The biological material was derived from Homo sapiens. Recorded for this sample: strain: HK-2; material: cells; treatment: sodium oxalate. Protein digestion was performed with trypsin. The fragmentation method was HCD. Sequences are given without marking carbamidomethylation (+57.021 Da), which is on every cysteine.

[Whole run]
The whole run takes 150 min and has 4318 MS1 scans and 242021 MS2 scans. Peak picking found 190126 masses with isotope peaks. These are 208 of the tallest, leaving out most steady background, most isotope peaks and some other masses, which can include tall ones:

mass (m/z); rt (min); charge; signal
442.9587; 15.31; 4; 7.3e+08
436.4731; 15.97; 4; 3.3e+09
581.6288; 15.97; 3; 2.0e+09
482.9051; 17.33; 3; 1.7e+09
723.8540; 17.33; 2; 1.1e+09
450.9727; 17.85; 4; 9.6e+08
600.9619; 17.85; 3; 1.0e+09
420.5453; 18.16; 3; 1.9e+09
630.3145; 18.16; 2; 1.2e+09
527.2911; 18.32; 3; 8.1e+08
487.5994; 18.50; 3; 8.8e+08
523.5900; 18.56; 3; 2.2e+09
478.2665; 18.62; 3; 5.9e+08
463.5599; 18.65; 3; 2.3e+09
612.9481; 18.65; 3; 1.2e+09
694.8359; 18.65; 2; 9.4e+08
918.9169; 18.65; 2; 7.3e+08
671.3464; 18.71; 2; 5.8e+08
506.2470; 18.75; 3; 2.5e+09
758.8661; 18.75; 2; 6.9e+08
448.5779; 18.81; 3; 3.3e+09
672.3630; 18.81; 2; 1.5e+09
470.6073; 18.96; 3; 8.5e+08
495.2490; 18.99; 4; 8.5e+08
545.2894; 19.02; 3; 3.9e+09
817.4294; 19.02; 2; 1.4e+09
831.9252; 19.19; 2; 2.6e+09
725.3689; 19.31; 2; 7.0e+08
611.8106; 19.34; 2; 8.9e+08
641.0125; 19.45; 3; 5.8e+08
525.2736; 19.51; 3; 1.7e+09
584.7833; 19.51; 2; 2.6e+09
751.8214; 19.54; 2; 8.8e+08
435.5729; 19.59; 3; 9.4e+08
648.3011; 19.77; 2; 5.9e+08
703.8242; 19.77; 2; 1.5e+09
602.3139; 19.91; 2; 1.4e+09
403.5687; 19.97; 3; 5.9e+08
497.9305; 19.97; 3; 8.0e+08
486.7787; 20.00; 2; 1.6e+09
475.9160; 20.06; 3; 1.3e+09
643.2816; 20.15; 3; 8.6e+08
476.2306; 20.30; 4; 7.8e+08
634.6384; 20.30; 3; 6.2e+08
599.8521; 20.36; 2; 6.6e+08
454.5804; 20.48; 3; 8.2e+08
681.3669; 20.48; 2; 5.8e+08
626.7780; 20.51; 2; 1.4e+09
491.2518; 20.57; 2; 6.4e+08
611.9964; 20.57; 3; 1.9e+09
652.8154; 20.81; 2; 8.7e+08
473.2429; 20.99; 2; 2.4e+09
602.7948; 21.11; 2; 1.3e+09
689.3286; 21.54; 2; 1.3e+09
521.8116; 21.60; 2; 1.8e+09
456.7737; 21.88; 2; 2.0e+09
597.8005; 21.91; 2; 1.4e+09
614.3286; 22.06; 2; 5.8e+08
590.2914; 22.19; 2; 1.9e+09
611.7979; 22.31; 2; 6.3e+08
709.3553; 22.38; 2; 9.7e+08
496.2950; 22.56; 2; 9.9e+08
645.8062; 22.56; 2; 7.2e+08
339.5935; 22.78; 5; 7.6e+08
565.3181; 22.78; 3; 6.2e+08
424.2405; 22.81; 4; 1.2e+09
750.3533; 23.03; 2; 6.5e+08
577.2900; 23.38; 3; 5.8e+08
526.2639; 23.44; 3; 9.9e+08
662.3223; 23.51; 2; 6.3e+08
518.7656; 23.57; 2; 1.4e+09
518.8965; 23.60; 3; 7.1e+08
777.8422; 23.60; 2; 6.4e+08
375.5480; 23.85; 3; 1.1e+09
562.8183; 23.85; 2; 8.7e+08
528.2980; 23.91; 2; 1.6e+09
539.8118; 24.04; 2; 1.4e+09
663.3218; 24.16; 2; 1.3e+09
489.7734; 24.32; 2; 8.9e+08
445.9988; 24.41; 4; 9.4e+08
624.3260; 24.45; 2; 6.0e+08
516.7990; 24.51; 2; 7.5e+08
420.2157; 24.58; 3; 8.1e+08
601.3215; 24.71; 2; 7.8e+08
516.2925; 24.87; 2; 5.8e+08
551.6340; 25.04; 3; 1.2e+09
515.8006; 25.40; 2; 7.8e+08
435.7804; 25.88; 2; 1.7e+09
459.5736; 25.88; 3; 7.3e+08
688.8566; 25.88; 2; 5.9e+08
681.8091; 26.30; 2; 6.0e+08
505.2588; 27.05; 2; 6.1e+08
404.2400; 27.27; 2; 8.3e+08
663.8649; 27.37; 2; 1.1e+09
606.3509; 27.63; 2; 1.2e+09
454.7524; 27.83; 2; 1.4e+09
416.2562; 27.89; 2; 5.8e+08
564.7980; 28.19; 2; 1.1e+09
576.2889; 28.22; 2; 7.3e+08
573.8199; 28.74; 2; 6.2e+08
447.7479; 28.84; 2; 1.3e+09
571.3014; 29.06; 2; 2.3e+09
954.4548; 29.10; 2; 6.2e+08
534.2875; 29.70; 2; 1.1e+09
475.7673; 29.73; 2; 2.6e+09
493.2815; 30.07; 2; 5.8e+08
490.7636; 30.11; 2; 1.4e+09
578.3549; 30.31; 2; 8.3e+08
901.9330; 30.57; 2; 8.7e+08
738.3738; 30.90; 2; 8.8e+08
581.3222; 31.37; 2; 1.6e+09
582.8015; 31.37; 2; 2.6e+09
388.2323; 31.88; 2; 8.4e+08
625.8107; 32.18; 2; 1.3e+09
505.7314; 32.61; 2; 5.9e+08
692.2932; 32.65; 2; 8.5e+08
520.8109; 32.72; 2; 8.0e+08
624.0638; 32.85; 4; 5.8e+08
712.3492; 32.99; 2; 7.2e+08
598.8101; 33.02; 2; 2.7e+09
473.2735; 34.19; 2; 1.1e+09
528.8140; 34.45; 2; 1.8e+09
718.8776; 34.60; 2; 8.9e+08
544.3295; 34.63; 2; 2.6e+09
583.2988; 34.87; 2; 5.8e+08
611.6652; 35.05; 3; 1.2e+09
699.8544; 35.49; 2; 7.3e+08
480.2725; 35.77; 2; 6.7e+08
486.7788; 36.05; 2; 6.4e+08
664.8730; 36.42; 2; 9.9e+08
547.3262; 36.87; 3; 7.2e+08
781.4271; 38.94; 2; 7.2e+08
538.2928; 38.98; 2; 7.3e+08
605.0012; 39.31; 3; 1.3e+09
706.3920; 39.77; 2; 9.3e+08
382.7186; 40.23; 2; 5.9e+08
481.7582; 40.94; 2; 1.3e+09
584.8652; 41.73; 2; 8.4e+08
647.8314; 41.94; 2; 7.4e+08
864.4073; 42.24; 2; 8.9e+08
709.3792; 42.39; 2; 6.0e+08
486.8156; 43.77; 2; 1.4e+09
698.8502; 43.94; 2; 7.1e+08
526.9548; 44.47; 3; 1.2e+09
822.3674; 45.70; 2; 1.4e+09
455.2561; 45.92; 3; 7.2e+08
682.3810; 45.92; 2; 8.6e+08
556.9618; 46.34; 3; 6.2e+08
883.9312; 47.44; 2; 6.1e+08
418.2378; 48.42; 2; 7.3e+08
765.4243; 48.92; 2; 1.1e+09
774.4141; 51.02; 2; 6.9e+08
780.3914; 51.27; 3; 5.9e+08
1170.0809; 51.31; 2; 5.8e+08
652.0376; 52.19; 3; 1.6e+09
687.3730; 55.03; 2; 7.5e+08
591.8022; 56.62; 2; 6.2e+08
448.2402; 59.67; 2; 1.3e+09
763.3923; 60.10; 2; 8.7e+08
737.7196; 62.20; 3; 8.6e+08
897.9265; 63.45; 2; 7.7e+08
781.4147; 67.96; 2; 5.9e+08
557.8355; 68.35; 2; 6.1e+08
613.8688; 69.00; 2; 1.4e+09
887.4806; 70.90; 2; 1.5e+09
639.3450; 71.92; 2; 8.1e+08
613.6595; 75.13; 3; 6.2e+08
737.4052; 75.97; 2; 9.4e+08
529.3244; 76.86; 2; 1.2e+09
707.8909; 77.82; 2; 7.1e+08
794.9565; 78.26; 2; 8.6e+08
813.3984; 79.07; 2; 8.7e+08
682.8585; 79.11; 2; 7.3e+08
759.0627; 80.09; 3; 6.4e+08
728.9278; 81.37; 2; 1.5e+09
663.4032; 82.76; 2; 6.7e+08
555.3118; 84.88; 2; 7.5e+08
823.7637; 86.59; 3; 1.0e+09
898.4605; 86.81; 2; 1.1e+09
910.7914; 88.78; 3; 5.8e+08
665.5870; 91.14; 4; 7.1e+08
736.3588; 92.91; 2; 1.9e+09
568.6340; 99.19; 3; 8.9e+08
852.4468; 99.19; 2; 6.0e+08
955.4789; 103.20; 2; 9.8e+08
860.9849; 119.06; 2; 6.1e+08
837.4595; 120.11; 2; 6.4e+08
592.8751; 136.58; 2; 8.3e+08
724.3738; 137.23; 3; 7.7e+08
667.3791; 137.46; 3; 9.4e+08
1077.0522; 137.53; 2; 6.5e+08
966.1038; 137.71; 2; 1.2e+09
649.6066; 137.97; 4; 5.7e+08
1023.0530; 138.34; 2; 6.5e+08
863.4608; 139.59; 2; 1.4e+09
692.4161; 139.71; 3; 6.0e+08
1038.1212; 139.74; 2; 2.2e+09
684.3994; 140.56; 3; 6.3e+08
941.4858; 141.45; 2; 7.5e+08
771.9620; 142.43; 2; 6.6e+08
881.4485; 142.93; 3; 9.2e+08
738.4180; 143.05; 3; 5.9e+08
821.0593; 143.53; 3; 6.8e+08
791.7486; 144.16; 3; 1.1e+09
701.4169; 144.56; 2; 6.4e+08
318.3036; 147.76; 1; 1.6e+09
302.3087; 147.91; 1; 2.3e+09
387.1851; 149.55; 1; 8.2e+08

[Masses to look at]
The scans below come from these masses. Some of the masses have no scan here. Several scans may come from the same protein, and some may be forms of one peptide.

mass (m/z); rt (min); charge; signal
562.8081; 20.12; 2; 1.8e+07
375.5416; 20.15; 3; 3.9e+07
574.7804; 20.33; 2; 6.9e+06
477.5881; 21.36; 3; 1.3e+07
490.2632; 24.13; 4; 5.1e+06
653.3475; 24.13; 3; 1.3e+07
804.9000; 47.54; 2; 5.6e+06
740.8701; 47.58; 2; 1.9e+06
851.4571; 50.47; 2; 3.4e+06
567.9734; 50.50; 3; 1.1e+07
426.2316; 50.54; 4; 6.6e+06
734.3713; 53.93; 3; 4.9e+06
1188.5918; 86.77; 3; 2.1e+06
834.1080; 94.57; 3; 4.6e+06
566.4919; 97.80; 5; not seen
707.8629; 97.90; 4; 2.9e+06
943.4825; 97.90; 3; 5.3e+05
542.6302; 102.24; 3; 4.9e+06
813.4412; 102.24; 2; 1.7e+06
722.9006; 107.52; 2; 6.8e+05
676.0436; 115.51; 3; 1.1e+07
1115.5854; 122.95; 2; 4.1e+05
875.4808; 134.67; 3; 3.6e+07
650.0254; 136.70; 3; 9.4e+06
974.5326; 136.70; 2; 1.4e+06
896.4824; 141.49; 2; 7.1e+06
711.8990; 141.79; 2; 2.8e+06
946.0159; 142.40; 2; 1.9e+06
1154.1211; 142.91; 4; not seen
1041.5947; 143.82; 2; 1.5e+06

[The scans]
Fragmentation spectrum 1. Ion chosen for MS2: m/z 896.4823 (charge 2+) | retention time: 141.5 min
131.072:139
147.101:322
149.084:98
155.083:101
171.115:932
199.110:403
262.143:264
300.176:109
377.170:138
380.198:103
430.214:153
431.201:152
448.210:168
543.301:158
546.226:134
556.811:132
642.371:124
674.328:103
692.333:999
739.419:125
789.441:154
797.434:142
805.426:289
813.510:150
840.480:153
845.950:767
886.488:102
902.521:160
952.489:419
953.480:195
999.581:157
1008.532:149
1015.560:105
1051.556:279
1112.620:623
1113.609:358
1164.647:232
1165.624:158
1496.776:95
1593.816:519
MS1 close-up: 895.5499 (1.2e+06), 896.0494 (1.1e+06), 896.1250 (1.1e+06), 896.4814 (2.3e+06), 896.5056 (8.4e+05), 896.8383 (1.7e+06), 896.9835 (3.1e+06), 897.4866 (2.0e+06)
Peak annotations: 262.143 [y(2) +DK], 377.170 [y(3) +D], 448.210 [y(4) +A], 692.333 [y(6) +PF], 805.426 [y(7) +L], 952.489 [y(8) +F], 1051.556 [y(9) +V], 1164.647 [y(10) +L], 1496.776 [y(13) +GFQ], 797.434 [y(14)²⁺ +P], 845.950 [y(15)²⁺ +P], 199.110 [b(2) +TP], 840.480 [b(8)], 674.328 [y(6)-H2O], 171.115 [a(2)], 155.083 [int PG], 430.214 [int PGFQ], 431.201 [int PFAD], 543.301 [int PGFQL], 546.226 [int PFADD], 642.371 [int PGFQLV]
Best candidate: TPPGFQLVFLPFADDK
Probability: 99%
Protein: X-ray repair cross-complementing protein 6 (XRCC6, P12956)

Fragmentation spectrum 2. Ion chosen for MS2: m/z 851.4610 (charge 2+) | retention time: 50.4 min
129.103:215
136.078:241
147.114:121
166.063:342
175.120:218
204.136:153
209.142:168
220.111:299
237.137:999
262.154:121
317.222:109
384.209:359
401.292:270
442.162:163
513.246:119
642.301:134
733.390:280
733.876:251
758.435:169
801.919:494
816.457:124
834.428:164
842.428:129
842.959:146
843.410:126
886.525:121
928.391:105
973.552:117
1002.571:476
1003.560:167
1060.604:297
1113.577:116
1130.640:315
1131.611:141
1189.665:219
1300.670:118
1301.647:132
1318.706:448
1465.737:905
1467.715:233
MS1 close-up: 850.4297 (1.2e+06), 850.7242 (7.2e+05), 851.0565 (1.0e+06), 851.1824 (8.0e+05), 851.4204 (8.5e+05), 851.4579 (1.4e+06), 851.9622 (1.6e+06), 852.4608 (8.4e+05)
Peak annotations: 175.120 [y(1) +R], 401.292 [y(3) +LL], 758.435 [y(6) +LED], 886.525 [y(7) +K], 973.552 [y(8) +S], 1060.604 [y(9) +S], 1189.665 [y(10) +E], 1318.706 [y(11) +E], 1465.737 [y(12) +F], 733.390 [y(12)²⁺], 801.919 [y(13)²⁺ +H], 237.137 [b(2) +VH], 384.209 [b(3) +F], 513.246 [b(4) +E], 1300.670 [y(11)-H2O], 1301.647 [y(11)-NH3], 642.301 [b(11)-H2O²⁺], 209.142 [a(2)], 842.428 [precursor-H2O²⁺]
Best candidate: VHFEESSKLEDLLR
Probability: 99%
Protein: X-ray repair cross-complementing protein 6 (XRCC6, P12956)

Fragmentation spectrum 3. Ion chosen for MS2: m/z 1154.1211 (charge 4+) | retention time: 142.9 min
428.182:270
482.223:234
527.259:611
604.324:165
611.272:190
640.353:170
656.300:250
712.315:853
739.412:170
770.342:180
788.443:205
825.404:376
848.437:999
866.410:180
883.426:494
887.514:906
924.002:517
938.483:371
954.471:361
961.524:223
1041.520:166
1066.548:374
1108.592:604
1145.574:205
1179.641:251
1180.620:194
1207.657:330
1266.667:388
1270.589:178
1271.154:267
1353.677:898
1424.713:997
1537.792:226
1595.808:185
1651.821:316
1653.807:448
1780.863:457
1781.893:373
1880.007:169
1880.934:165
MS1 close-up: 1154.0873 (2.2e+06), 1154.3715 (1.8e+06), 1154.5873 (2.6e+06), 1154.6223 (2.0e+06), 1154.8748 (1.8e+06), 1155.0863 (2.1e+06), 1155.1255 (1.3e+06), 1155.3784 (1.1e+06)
Peak annotations: 848.437 [y(7)], 961.524 [y(8) +L], 1108.592 [y(9) +F], 1207.657 [y(10) +V], 604.324 [y(10)²⁺], 924.002 [y(16)²⁺]
Best candidate: NIPPYFVALVPQEEELDDQKIQVTPPGFQLVFLPFADDKR
Probability: 60%
Protein: X-ray repair cross-complementing protein 6 (XRCC6, P12956), if the peptide is right

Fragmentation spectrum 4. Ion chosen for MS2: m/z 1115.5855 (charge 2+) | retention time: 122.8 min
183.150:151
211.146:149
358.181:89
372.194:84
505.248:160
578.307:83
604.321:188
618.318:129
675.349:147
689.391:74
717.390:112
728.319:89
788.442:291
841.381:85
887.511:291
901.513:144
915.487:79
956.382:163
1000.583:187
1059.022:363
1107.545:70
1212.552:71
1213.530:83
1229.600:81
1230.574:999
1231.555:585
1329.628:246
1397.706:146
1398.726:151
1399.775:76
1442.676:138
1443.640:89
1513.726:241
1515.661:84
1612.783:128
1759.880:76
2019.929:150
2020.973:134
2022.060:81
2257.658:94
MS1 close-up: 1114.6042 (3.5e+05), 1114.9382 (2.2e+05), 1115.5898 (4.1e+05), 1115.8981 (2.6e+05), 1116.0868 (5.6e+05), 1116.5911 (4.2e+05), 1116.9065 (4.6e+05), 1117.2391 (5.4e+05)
Peak annotations: 1329.628 [y(11)], 1442.676 [y(12) +L], 1513.726 [y(13) +A], 1612.783 [y(14) +V], 1759.880 [y(15) +F], 1059.022 [y(18)²⁺ +PPY], 211.146 [b(2) +IP], 618.318 [b(5) +PYF], 717.390 [b(6) +V], 788.442 [b(7) +A], 901.513 [b(8) +L], 1000.583 [b(9) +V], 372.194 [y(3)-H2O], 1212.552 [y(10)-H2O], 1213.530 [y(10)-NH3], 183.150 [a(2)], 675.349 [int PPYFVA]
Best candidate: IPPYFVALVPQEEELDDQK
Probability: 90%
Protein: X-ray repair cross-complementing protein 6 (XRCC6, P12956)

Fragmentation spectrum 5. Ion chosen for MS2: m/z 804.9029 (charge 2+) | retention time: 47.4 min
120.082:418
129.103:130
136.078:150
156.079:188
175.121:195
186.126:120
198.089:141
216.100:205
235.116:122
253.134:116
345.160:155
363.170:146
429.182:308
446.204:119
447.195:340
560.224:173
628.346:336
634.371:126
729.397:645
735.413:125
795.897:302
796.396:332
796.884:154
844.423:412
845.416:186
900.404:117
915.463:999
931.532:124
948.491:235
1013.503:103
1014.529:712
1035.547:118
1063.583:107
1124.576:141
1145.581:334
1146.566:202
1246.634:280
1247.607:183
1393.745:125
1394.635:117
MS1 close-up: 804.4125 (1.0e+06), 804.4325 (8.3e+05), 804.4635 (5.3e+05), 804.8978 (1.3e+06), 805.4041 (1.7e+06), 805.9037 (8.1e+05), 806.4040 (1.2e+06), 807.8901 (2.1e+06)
Peak annotations: 175.121 [y(1) +R], 628.346 [y(5)], 729.397 [y(6) +T], 844.423 [y(7) +D], 915.463 [y(8) +A], 1014.529 [y(9) +V], 1145.581 [y(10) +M], 1246.634 [y(11) +T], 216.100 [b(2) +QS], 363.170 [b(3) +F], 198.089 [b(2)-H2O], 345.160 [b(3)-H2O], 446.204 [b(4)-H2O], 447.195 [b(4)-NH3], 795.897 [precursor-H2O²⁺], 120.082 [Imm-F], 796.396 [precursor-H2O²⁺ isotope]
Best candidate: QSFTMVADTPENLR
Probability: 99%
Protein: LIM and SH3 domain protein 1 (LASP1, Q14847)

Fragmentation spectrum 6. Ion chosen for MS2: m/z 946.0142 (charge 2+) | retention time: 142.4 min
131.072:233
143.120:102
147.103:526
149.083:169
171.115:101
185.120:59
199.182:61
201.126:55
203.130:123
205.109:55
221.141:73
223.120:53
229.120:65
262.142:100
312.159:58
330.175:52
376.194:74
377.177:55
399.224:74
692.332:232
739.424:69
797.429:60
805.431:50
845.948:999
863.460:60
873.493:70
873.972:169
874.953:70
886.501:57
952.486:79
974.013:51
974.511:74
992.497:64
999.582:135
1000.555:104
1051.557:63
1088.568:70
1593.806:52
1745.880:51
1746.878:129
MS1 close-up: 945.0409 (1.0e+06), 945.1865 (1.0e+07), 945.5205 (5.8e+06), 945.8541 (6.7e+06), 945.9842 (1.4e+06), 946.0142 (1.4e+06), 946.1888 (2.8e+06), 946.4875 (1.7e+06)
Against scan 1, the neutral mass is about 99.06 Da heavier. Recurring here: that scan's y(2), y(6), y(8), y(9), y(14)²⁺ and y(15)²⁺.
Peak annotations: 262.142 [y(2) +DK], 692.332 [y(6)], 952.486 [y(8) +FL], 1051.557 [y(9) +V], 797.429 [y(14)²⁺], 845.948 [y(15)²⁺ +P], 201.126 [b(2) +VT]
Best candidate: VTPPGFQLVFLPFADDK
Probability: 90%
Protein: X-ray repair cross-complementing protein 6 (XRCC6, P12956)

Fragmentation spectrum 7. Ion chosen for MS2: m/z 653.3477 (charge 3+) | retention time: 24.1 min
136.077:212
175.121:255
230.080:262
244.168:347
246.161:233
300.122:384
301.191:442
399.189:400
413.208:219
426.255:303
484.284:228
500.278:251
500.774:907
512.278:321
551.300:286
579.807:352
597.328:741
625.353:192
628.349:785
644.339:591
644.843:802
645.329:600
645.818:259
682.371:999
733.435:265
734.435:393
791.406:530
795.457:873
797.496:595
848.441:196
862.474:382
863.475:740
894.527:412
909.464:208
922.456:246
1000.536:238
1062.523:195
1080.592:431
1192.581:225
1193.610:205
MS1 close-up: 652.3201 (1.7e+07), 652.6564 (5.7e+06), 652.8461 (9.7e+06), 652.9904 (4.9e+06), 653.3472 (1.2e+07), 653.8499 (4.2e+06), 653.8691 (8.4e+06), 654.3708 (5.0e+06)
Peak annotations: 175.121 [y(1) +R], 597.328 [b(10)-NH3²⁺]
Best candidate: ERLEHPVLHVSWNDAR
Probability: 55%
Protein: Inactive C-alpha-formylglycine-generating enzyme 2 (SUMF2, Q8NBJ7), if the peptide is right

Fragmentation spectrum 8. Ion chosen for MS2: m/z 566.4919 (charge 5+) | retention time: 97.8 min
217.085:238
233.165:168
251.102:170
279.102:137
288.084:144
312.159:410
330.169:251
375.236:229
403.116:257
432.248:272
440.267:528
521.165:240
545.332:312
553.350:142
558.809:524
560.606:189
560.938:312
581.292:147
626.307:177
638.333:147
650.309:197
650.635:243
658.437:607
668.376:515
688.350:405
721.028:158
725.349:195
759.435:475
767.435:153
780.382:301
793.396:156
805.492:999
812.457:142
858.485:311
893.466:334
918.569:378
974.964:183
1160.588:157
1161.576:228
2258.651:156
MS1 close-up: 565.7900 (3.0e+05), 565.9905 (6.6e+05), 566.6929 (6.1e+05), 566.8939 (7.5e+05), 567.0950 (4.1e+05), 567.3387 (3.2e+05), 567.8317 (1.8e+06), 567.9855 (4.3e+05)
Peak annotations: 375.236 [y(3) +LSR], 1160.588 [y(10)], 974.964 [y(16)²⁺], 650.309 [y(16)³⁺], 721.028 [y(18)³⁺ +VL], 440.267 [b(4)], 553.350 [b(5) +I], 668.376 [b(6) +D], 767.435 [b(7) +V], 432.248 [b(8)-NH3²⁺]
Best candidate: RVPSIDVLCNEFHTPHDAAFFLSR
Probability: 80%
Protein: THO complex subunit 2 (THOC2, Q8NI27), if the peptide is right

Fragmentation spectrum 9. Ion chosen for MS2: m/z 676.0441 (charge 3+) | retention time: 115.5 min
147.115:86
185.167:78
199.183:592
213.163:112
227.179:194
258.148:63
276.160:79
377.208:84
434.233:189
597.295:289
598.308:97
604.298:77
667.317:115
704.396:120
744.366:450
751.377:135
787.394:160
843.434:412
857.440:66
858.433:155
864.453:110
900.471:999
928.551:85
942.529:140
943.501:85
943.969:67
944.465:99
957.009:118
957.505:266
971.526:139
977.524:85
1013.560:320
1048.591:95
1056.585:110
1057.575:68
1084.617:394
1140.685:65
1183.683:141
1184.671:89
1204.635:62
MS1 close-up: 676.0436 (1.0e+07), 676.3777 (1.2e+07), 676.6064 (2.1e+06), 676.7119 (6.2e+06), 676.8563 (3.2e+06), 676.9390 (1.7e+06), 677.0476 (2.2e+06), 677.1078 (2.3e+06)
Peak annotations: 147.115 [y(1) +K], 276.160 [y(2) +E], 377.208 [y(3) +T], 434.233 [y(4) +G], 597.295 [y(5) +Y], 744.366 [y(6) +F], 843.434 [y(7) +V], 900.471 [y(16)²⁺], 957.009 [y(17)²⁺ +I], 227.179 [b(2) +II], 787.394 [b(7)], 1013.560 [b(9) +LL], 1084.617 [b(10) +A], 1183.683 [b(11) +V], 258.148 [y(2)-H2O], 199.183 [a(2)], 957.505 [y(17)²⁺ isotope]
Best candidate: IISSDRDLLAVVFYGTEK
Probability: 99%
Protein: X-ray repair cross-complementing protein 6 (XRCC6, P12956)

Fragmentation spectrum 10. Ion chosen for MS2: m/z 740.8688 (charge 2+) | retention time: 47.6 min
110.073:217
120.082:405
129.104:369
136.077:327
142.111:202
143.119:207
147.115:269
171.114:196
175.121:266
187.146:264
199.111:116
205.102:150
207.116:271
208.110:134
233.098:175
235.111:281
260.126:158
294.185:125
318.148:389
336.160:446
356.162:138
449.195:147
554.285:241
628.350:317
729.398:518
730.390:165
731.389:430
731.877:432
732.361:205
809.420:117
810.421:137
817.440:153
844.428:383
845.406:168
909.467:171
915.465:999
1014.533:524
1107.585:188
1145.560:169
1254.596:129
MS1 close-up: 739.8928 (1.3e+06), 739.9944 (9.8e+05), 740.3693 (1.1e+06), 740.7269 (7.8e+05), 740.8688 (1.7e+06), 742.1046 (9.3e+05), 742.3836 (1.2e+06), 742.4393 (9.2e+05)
Against scan 5, the neutral mass is about 128.07 Da lighter. The peaks in common include scan 5's y(1), y(5), y(6), y(7), y(8) and y(9).
Peak annotations: 175.121 [y(1) +R], 628.350 [y(5)], 729.398 [y(6) +T], 844.428 [y(7) +D], 915.465 [y(8) +A], 1014.533 [y(9) +V], 235.111 [b(2) +SF], 336.160 [b(3) +T], 318.148 [b(3)-H2O], 449.195 [b(4)-H2O], 207.116 [a(2)], 732.361 [precursor-NH3²⁺], 143.119 [int VA-CO], 171.114 [int VA], 199.111 [int TP], 205.102 [int TM-CO], 233.098 [int TM], 120.082 [Imm-F]
Best candidate: SFTMVADTPENLR
Probability: 99%
Protein: LIM and SH3 domain protein 1 (LASP1, Q14847)

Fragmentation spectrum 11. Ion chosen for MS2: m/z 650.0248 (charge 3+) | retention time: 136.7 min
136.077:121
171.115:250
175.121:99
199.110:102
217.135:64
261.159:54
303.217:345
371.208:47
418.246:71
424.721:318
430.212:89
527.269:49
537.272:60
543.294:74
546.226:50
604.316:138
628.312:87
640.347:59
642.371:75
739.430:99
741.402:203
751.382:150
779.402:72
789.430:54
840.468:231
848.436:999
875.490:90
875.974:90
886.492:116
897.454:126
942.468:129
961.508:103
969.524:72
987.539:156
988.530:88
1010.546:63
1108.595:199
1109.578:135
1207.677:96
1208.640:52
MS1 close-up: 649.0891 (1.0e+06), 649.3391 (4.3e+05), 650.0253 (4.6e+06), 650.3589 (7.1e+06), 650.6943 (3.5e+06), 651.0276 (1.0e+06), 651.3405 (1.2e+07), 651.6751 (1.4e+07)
Compared with scan 1, the neutral mass is about 156.10 Da heavier. The peaks in common include scan 1's b(2) and b(8). Moved by the same mass: that scan's y(2) to 418.246 (y(3) here), y(4) to 604.316 (y(5) here), y(6) to 848.436 (y(7) here), y(7) to 961.508 (y(8) here), y(8) to 1108.595 (y(9) here).
Peak annotations: 175.121 [y(1) +R], 303.217 [y(2) +K], 418.246 [y(3) +D], 604.316 [y(5) +AD], 751.382 [y(6) +F], 848.436 [y(7) +P], 424.721 [y(7)²⁺], 961.508 [y(8) +L], 1108.595 [y(9) +F], 1207.677 [y(10) +V], 875.490 [y(15)²⁺], 199.110 [b(2) +TP], 628.312 [b(6)], 741.402 [b(7) +L], 840.468 [b(8) +V], 987.539 [b(9) +F], 789.430 [y(13)-H2O²⁺], 969.524 [b(9)-H2O], 171.115 [a(2)], 430.212 [int PGFQ], 527.269 [int PPGFQ], 546.226 [int PFADD], 642.371 [int PGFQLV]
Best candidate: TPPGFQLVFLPFADDKR
Probability: 99%
Protein: X-ray repair cross-complementing protein 6 (XRCC6, P12956)

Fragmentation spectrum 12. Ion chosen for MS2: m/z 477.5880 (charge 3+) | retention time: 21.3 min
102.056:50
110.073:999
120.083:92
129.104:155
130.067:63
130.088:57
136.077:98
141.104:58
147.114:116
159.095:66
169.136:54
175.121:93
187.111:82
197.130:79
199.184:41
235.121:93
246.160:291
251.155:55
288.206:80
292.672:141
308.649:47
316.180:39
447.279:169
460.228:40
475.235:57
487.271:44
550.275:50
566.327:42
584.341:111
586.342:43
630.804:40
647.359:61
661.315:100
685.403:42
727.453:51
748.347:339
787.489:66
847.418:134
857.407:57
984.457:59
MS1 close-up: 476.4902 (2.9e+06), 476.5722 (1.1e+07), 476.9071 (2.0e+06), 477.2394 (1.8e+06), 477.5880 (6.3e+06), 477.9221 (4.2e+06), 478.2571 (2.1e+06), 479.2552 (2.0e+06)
Peak annotations: 175.121 [y(1) +R], 246.160 [y(2) +A], 475.235 [y(4) +ND], 661.315 [y(5) +W], 748.347 [y(6) +S], 847.418 [y(7) +V], 647.359 [y(11)²⁺], 235.121 [b(2) +HP], 447.279 [b(4) +VL], 584.341 [b(5) +H], 292.672 [b(5)²⁺], 316.180 [b(3)-H2O], 566.327 [b(5)-H2O], 169.136 [int PV-CO], 187.111 [int VS], 197.130 [int PV], 251.155 [int LH], 110.073 [Imm-H], 159.095 [Imm-W]
Best candidate: HPVLHVSWNDAR
Probability: 99%
Protein: Inactive C-alpha-formylglycine-generating enzyme 2 (SUMF2, Q8NBJ7)

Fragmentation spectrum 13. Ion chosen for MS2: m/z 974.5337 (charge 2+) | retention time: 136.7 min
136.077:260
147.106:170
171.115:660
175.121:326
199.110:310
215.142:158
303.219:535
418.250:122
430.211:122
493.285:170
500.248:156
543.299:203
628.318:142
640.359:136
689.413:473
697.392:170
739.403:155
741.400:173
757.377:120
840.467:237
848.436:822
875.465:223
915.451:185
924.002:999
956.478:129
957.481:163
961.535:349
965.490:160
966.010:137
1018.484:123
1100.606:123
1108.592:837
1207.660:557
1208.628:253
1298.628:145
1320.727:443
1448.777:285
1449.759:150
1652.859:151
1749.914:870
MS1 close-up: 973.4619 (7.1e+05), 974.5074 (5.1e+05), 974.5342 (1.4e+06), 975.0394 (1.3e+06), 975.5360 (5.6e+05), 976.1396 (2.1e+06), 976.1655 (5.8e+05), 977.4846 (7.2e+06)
Same neutral mass as scan 11, in a different charge state and at about the same time. The peaks in common include scan 11's b(7), b(8), y(1), y(2), y(3), y(7), y(9) and y(10).
Peak annotations: 175.121 [y(1) +R], 303.219 [y(2) +K], 418.250 [y(3) +D], 848.436 [y(7)], 961.535 [y(8) +L], 1108.592 [y(9) +F], 1207.660 [y(10) +V], 1320.727 [y(11) +L], 1448.777 [y(12) +Q], 1652.859 [y(14) +GF], 1749.914 [y(15) +P], 875.465 [y(15)²⁺], 924.002 [y(16)²⁺ +P], 199.110 [b(2) +TP], 500.248 [b(5) +PGF], 628.318 [b(6) +Q], 741.400 [b(7) +L], 840.467 [b(8) +V], 1100.606 [b(10) +FL], 171.115 [a(2)], 966.010 [precursor-NH3²⁺], 430.211 [int PGFQ], 543.299 [int PGFQL]
Best candidate: TPPGFQLVFLPFADDKR
Probability: 99%
Protein: X-ray repair cross-complementing protein 6 (XRCC6, P12956)

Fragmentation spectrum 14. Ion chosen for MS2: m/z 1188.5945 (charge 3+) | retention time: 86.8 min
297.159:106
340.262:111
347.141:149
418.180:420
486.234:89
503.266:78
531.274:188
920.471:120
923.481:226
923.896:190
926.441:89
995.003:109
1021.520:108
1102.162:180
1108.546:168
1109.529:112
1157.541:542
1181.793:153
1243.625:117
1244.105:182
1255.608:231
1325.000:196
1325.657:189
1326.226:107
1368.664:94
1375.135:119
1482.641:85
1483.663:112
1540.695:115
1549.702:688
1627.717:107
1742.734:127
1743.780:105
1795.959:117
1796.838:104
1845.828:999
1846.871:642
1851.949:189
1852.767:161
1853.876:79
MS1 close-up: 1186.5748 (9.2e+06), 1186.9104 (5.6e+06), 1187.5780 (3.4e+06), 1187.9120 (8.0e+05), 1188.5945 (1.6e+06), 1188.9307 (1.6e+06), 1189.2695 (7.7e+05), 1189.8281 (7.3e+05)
Peak annotations: none made
Best candidate: none found

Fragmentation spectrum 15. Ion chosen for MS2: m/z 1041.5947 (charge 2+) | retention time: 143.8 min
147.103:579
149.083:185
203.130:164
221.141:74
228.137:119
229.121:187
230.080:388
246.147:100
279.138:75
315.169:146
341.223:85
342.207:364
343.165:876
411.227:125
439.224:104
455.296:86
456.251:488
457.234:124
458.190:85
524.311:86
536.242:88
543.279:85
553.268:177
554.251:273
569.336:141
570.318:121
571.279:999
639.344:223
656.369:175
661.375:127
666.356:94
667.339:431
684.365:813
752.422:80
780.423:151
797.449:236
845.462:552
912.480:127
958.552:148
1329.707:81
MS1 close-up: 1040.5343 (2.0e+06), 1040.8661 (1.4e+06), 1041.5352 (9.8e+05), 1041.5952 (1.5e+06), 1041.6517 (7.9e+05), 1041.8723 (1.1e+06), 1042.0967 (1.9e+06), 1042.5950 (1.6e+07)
Peak annotations: 661.375 [y(6)], 845.462 [y(8) +PS], 958.552 [y(9) +L], 229.121 [b(2) +EV], 342.207 [b(3) +L], 569.336 [b(5) +VQ]
Best candidate: EVLVQALEELLPSPNFGVK
Probability: 90%
Protein: Hepatocyte nuclear factor 1-beta (HNF1B, P35680)

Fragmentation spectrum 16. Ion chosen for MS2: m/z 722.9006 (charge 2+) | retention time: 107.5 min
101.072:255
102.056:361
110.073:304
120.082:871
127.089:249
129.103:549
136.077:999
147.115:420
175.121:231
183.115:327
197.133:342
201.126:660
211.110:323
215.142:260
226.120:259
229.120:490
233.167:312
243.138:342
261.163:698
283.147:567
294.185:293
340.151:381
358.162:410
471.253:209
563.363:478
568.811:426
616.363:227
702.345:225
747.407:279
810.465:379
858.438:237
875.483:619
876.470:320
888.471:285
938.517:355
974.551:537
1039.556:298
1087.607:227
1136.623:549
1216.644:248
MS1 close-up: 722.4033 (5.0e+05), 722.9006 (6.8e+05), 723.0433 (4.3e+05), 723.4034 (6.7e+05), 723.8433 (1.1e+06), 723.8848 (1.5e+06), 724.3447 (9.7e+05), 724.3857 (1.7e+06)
Peak annotations: 147.115 [y(1) +K], 616.363 [y(6)], 747.407 [y(7) +M], 974.551 [y(9) +VQ], 1087.607 [y(10) +L], 1216.644 [y(11) +E], 229.120 [b(2) +EV], 358.162 [b(3) +E], 471.253 [b(4) +L], 129.103 [y(1)-H2O], 858.438 [y(8)-NH3], 211.110 [b(2)-H2O], 340.151 [b(3)-H2O], 102.056 [a(1)], 201.126 [a(2)], 101.072 [Imm-Q]
Best candidate: EVELVQMVVDGVK
Probability: 99%
Protein: Creatine kinase B-type (CKB, P12277)

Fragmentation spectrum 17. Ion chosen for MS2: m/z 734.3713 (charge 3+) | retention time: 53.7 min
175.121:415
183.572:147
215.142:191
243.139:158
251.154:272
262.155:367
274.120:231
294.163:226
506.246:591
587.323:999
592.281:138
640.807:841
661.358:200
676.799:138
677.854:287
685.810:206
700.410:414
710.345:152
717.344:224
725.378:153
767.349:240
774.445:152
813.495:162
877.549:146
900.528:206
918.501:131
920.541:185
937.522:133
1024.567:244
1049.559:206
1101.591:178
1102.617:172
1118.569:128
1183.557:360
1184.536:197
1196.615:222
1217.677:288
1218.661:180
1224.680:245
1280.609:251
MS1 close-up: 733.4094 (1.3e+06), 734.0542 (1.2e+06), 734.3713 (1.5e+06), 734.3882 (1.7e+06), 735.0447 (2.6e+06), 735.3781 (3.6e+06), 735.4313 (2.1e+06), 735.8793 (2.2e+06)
Peak annotations: 661.358 [y(6)], 774.445 [y(7) +L], 1118.569 [y(10) +TDQ], 1184.536 [b(10)]
Best candidate: LQSGTHCLWTDQLLQGSEK
Probability: 60%
Protein: Metalloproteinase inhibitor 1 (TIMP1, P01033), if the peptide is right

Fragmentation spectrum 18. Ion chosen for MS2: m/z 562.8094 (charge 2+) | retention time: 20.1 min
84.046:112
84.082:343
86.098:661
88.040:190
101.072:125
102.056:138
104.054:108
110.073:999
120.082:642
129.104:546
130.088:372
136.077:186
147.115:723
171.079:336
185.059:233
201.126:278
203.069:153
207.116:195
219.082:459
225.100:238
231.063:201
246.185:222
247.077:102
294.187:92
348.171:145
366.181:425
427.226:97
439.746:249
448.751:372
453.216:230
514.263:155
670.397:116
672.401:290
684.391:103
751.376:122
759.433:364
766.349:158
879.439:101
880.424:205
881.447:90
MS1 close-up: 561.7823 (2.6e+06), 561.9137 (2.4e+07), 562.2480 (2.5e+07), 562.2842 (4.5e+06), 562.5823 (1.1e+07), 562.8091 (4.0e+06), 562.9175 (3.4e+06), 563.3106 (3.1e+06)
Peak annotations: 147.115 [y(1) +K], 246.185 [y(2) +V], 672.401 [y(6)], 759.433 [y(7) +S], 448.751 [y(8)²⁺ +H], 366.181 [b(3) +DLH], 453.216 [b(4) +S], 766.349 [b(7) +PSE], 879.439 [b(8) +I], 129.104 [y(1)-H2O], 130.088 [y(1)-NH3], 439.746 [y(8)-H2O²⁺], 348.171 [b(3)-H2O], 88.040 [a(1)], 201.126 [a(2)], 225.100 [int HS], 427.226 [int PSEI], 84.046 [Imm-E-H2O], 84.082 [Imm-K-NH3], 86.098 [Imm-L/I], 102.056 [Imm-E], 110.073 [Imm-H]
Best candidate: DLHSPSEIVK
Probability: 99%
Protein: Small ribosomal subunit protein uS10 (RPS20, P60866)

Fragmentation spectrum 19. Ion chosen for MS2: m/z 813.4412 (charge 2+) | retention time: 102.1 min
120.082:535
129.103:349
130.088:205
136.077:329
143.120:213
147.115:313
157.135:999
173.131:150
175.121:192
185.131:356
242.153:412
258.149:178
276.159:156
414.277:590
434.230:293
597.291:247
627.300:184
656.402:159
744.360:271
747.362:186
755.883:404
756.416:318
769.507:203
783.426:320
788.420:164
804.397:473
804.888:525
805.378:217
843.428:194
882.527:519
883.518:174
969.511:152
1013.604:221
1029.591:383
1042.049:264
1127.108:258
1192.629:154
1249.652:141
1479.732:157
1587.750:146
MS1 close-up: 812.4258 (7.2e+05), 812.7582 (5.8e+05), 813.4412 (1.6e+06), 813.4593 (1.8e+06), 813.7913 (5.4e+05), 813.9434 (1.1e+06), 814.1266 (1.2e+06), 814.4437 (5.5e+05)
Against scan 9, the neutral mass is about 400.24 Da lighter. Recurring here: that scan's y(1), y(2), y(4), y(5), y(6) and y(7). Shifted by that mass: that scan's b(11) to 783.426 (b(7) here).
Peak annotations: 147.115 [y(1) +K], 276.159 [y(2) +E], 434.230 [y(4) +GT], 597.291 [y(5) +Y], 744.360 [y(6) +F], 843.428 [y(7) +V], 783.426 [b(7)], 1029.591 [b(9) +VF], 1192.629 [b(10) +Y], 1249.652 [b(11) +G], 1479.732 [b(13) +TE], 129.103 [y(1)-H2O], 130.088 [y(1)-NH3], 258.149 [y(2)-H2O], 120.082 [Imm-F], 136.077 [Imm-Y]
Best candidate: DRDLLAVVFYGTEK
Probability: 99%
Protein: X-ray repair cross-complementing protein 6 (XRCC6, P12956)

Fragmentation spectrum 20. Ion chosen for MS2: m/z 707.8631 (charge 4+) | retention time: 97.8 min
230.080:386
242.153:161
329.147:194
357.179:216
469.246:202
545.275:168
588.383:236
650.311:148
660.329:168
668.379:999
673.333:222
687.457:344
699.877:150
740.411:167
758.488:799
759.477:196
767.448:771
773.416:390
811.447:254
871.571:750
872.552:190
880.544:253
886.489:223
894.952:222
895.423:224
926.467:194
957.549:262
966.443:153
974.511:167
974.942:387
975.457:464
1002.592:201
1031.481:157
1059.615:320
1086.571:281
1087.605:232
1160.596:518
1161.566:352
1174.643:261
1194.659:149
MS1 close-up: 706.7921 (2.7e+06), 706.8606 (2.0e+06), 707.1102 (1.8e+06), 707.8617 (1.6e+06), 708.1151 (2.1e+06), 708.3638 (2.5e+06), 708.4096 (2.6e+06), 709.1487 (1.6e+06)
Peak annotations: 740.411 [y(6)], 811.447 [y(7) +A], 926.467 [y(8) +D], 1160.596 [y(10) +PH], 974.942 [y(16)²⁺], 1031.481 [y(17)²⁺ +L], 668.379 [b(6)], 767.448 [b(7) +V], 673.333 [b(17)³⁺], 966.443 [y(16)-NH3²⁺]
Best candidate: RVPSIDVLCNEFHTPHDAAFFLSR
Probability: 90%
Protein: THO complex subunit 2 (THOC2, Q8NI27)

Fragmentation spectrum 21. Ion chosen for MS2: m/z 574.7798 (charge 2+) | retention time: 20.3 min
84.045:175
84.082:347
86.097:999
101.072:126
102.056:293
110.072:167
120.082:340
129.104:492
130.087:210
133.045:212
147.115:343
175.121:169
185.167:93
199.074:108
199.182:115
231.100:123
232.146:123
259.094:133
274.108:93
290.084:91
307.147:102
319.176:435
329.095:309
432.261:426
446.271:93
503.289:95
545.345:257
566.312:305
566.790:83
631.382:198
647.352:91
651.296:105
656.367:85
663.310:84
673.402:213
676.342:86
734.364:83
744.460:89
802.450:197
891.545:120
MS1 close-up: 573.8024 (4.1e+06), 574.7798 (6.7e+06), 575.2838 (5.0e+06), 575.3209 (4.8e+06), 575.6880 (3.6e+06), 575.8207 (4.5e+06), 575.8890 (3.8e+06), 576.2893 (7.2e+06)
Peak annotations: 175.121 [y(1) +R], 232.146 [y(2) +G], 319.176 [y(3) +S], 432.261 [y(4) +L], 545.345 [y(5) +L], 673.402 [y(6) +Q], 802.450 [y(7) +E], 329.095 [b(3)-H2O], 102.056 [a(1)], 290.084 [int CE], 84.045 [Imm-E-H2O], 86.097 [Imm-L/I], 101.072 [Imm-Q], 133.045 [Imm-C(cam)]
Best candidate: EGCEQLLSGR
Probability: 99%
Protein: LIM and cysteine-rich domains protein 1 (LMCD1, Q9NZU5)

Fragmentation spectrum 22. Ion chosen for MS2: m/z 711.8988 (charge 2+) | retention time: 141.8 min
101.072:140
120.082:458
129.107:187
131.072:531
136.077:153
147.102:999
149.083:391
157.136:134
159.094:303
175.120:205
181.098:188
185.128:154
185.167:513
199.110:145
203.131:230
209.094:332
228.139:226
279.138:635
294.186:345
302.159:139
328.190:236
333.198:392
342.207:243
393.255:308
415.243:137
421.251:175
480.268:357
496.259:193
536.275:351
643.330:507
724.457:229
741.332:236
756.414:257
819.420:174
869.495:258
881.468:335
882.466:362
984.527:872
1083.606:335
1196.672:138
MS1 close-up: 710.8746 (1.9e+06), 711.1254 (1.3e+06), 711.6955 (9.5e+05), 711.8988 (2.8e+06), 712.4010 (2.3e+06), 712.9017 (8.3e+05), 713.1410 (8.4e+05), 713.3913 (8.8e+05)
Peak annotations: 333.198 [y(2) +WK], 480.268 [y(3) +F], 643.330 [y(4) +Y], 756.414 [y(5) +I], 869.495 [y(6) +L], 984.527 [y(7) +D], 1083.606 [y(8) +V], 1196.672 [y(9) +L], 209.094 [b(2)-H2O], 421.251 [b(4)-H2O], 536.275 [b(5)-H2O], 199.110 [a(2)], 328.190 [int LVD], 342.207 [int DLI], 120.082 [Imm-F], 136.077 [Imm-Y], 159.094 [Imm-W]
Best candidate: EPLVDLIYFWK
Probability: 99%
Protein: LIM and cysteine-rich domains protein 1 (LMCD1, Q9NZU5)

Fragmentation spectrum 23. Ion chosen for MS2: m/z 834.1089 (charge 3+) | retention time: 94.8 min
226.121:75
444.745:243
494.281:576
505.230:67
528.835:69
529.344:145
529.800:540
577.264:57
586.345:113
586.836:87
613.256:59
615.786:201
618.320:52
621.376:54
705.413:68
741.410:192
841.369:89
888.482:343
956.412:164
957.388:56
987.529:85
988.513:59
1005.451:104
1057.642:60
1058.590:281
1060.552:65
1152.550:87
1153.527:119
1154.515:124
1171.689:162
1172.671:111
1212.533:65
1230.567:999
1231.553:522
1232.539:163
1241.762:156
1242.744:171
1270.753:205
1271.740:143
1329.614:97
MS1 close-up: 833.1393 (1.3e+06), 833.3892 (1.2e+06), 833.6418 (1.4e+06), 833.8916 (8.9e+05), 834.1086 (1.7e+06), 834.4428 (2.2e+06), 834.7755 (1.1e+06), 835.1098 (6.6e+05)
Against scan 4, this peptide measures about 270.15 Da heavier. The peaks in common include scan 4's y(11). Moved by the same mass: that scan's b(5) to 888.482 (b(7) here), b(7) to 1058.590 (b(9) here), b(9) to 1270.753 (b(11) here).
Peak annotations: 505.230 [y(4)], 618.320 [y(5) +L], 1005.451 [y(8) +EEE], 1230.567 [y(10) +PQ], 615.786 [y(10)²⁺], 1329.614 [y(11) +V], 741.410 [b(6)], 888.482 [b(7) +F], 444.745 [b(7)²⁺], 494.281 [b(8)²⁺ +V], 1058.590 [b(9) +A], 529.800 [b(9)²⁺], 1171.689 [b(10) +L], 586.345 [b(10)²⁺], 1270.753 [b(11) +V], 1242.744 [a(11)], 226.121 [int PQ], 613.256 [int PQEEE]
Best candidate: RNIPPYFVALVPQEEELDDQK
Probability: 90%
Protein: X-ray repair cross-complementing protein 6 (XRCC6, P12956)

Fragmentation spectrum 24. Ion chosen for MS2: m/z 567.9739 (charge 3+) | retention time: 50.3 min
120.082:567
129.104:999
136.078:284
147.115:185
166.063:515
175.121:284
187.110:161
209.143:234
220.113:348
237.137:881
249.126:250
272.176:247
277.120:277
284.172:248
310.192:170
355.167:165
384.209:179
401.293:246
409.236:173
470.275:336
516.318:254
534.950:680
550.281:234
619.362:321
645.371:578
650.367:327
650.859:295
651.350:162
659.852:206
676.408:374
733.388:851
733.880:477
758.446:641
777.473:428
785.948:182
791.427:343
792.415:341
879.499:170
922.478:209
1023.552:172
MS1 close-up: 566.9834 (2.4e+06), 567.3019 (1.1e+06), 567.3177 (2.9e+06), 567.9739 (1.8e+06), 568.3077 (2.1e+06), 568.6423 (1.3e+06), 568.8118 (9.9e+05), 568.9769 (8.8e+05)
The same neutral mass as scan 2, at another charge and at about the same time. Shared peaks include scan 2's b(2), b(3), y(1), y(3), y(6) and y(12)²⁺.
Peak annotations: 175.121 [y(1) +R], 401.293 [y(3) +LL], 516.318 [y(4) +D], 645.371 [y(5) +E], 758.446 [y(6) +L], 659.852 [y(11)²⁺], 733.388 [y(12)²⁺ +F], 534.950 [y(13)³⁺ +H], 237.137 [b(2) +VH], 384.209 [b(3) +F], 650.859 [y(11)-H2O²⁺], 651.350 [y(11)-NH3²⁺], 209.143 [a(2)], 120.082 [Imm-F]
Best candidate: VHFEESSKLEDLLR
Probability: 90%
Protein: X-ray repair cross-complementing protein 6 (XRCC6, P12956)

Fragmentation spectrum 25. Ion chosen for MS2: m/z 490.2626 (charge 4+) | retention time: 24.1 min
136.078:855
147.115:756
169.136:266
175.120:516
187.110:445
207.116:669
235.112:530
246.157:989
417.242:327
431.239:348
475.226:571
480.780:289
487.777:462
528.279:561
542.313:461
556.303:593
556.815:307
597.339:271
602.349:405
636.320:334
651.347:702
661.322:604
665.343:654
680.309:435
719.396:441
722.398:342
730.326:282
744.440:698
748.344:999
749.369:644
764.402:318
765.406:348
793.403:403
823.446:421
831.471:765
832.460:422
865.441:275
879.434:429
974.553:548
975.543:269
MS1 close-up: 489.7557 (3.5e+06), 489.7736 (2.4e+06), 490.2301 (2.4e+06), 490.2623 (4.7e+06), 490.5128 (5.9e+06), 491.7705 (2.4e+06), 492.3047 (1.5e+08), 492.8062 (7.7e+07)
Against scan 12, the neutral mass is about 527.28 Da heavier. Recurring here: scan 12's y(1), y(2), y(4), y(5) and y(6). Moved by the same mass, divided by the ion's charge: scan 12's b(4) to 974.553 (b(8) here), b(5)²⁺ to 556.303 (b(9)²⁺ here).
Peak annotations: 175.120 [y(1) +R], 246.157 [y(2) +A], 475.226 [y(4) +ND], 661.322 [y(5) +W], 748.344 [y(6) +S], 528.279 [b(4)], 665.343 [b(5) +H], 431.239 [b(7)²⁺ +PV], 974.553 [b(8) +L], 487.777 [b(8)²⁺], 556.303 [b(9)²⁺ +H], 730.326 [y(6)-H2O], 597.339 [b(10)-NH3²⁺]
Best candidate: ERLEHPVLHVSWNDAR
Probability: 99%
Protein: Inactive C-alpha-formylglycine-generating enzyme 2 (SUMF2, Q8NBJ7)

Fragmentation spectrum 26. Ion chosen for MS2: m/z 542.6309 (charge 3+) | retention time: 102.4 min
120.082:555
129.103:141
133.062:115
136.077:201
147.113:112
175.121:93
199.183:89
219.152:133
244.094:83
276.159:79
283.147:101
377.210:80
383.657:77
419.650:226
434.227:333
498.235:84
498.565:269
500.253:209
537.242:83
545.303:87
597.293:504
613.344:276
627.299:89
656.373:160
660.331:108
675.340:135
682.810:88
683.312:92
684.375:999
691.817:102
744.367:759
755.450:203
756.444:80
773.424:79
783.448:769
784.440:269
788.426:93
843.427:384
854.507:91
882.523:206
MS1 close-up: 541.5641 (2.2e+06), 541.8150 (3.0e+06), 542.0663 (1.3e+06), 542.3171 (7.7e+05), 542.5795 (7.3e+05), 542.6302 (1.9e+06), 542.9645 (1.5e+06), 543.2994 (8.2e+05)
Same neutral mass as scan 19, in a different charge state and at about the same time. The peaks in common include that scan's y(1), y(2), y(4), y(5), y(6) and y(7).
Peak annotations: 147.113 [y(1) +K], 276.159 [y(2) +E], 377.210 [y(3) +T], 434.227 [y(4) +G], 597.293 [y(5) +Y], 744.367 [y(6) +F], 843.427 [y(7) +V], 500.253 [b(4)], 613.344 [b(5) +L], 684.375 [b(6) +A], 783.448 [b(7) +V], 882.523 [b(8) +V], 129.103 [y(1)-H2O], 755.450 [a(7)], 120.082 [Imm-F], 136.077 [Imm-Y]
Best candidate: DRDLLAVVFYGTEK
Probability: 99%
Protein: X-ray repair cross-complementing protein 6 (XRCC6, P12956)

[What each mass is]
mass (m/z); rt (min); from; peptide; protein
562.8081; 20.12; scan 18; DLHSPSEIVK; RPS20
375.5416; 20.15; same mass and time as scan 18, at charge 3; DLHSPSEIVK; RPS20
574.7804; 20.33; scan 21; EGCEQLLSGR; LMCD1
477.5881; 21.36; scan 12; HPVLHVSWNDAR; SUMF2
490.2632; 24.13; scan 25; ERLEHPVLHVSWNDAR; SUMF2
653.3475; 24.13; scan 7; ERLEHPVLHVSWNDAR (uncertain); SUMF2, if the peptide is right
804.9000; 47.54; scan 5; QSFTMVADTPENLR; LASP1
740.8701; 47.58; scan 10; SFTMVADTPENLR; LASP1
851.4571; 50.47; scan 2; VHFEESSKLEDLLR; XRCC6
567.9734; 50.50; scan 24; VHFEESSKLEDLLR; XRCC6
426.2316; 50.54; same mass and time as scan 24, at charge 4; VHFEESSKLEDLLR; XRCC6
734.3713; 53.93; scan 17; LQSGTHCLWTDQLLQGSEK (uncertain); TIMP1, if the peptide is right
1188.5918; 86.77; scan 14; unknown; -
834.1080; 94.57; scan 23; RNIPPYFVALVPQEEELDDQK; XRCC6
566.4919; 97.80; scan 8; RVPSIDVLCNEFHTPHDAAFFLSR (uncertain); THOC2, if the peptide is right
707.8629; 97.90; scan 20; RVPSIDVLCNEFHTPHDAAFFLSR; THOC2
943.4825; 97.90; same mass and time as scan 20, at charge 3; RVPSIDVLCNEFHTPHDAAFFLSR; THOC2
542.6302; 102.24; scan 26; DRDLLAVVFYGTEK; XRCC6
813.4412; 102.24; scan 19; DRDLLAVVFYGTEK; XRCC6
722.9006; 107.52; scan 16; EVELVQMVVDGVK; CKB
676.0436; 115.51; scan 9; IISSDRDLLAVVFYGTEK; XRCC6
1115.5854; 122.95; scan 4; IPPYFVALVPQEEELDDQK; XRCC6
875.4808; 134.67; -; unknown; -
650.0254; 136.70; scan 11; TPPGFQLVFLPFADDKR; XRCC6
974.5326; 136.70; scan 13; TPPGFQLVFLPFADDKR; XRCC6
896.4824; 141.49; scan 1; TPPGFQLVFLPFADDK; XRCC6
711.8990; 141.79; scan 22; EPLVDLIYFWK; LMCD1
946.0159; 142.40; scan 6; VTPPGFQLVFLPFADDK; XRCC6
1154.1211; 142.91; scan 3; NIPPYFVALVPQEEELDDQKIQVTPPGFQLVFLPFADDKR (uncertain); XRCC6, if the peptide is right
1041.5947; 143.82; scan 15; EVLVQALEELLPSPNFGVK; HNF1B

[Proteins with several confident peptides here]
- Scans 1, 2, 4, 6, 9, 11, 13, 19, 23, 24 and 26: 8 peptides of X-ray repair cross-complementing protein 6 (XRCC6, P12956). These scans cover residues 75-92, 231-244, 404-424 and 427-444 of its 609 residues. Scan 3 may belong here too.
- Scans 5 and 10: 2 peptides of LIM and SH3 domain protein 1 (LASP1, Q14847). These scans cover residues 60-73 of its 261 residues.
- Scans 12 and 25: 2 peptides of Inactive C-alpha-formylglycine-generating enzyme 2 (SUMF2, Q8NBJ7). These scans cover residues 138-153 of its 301 residues. Scan 7 may belong here too.
- Scans 21 and 22: 2 peptides of LIM and cysteine-rich domains protein 1 (LMCD1, Q9NZU5). These scans cover residues 280-290 and 336-345 of its 365 residues.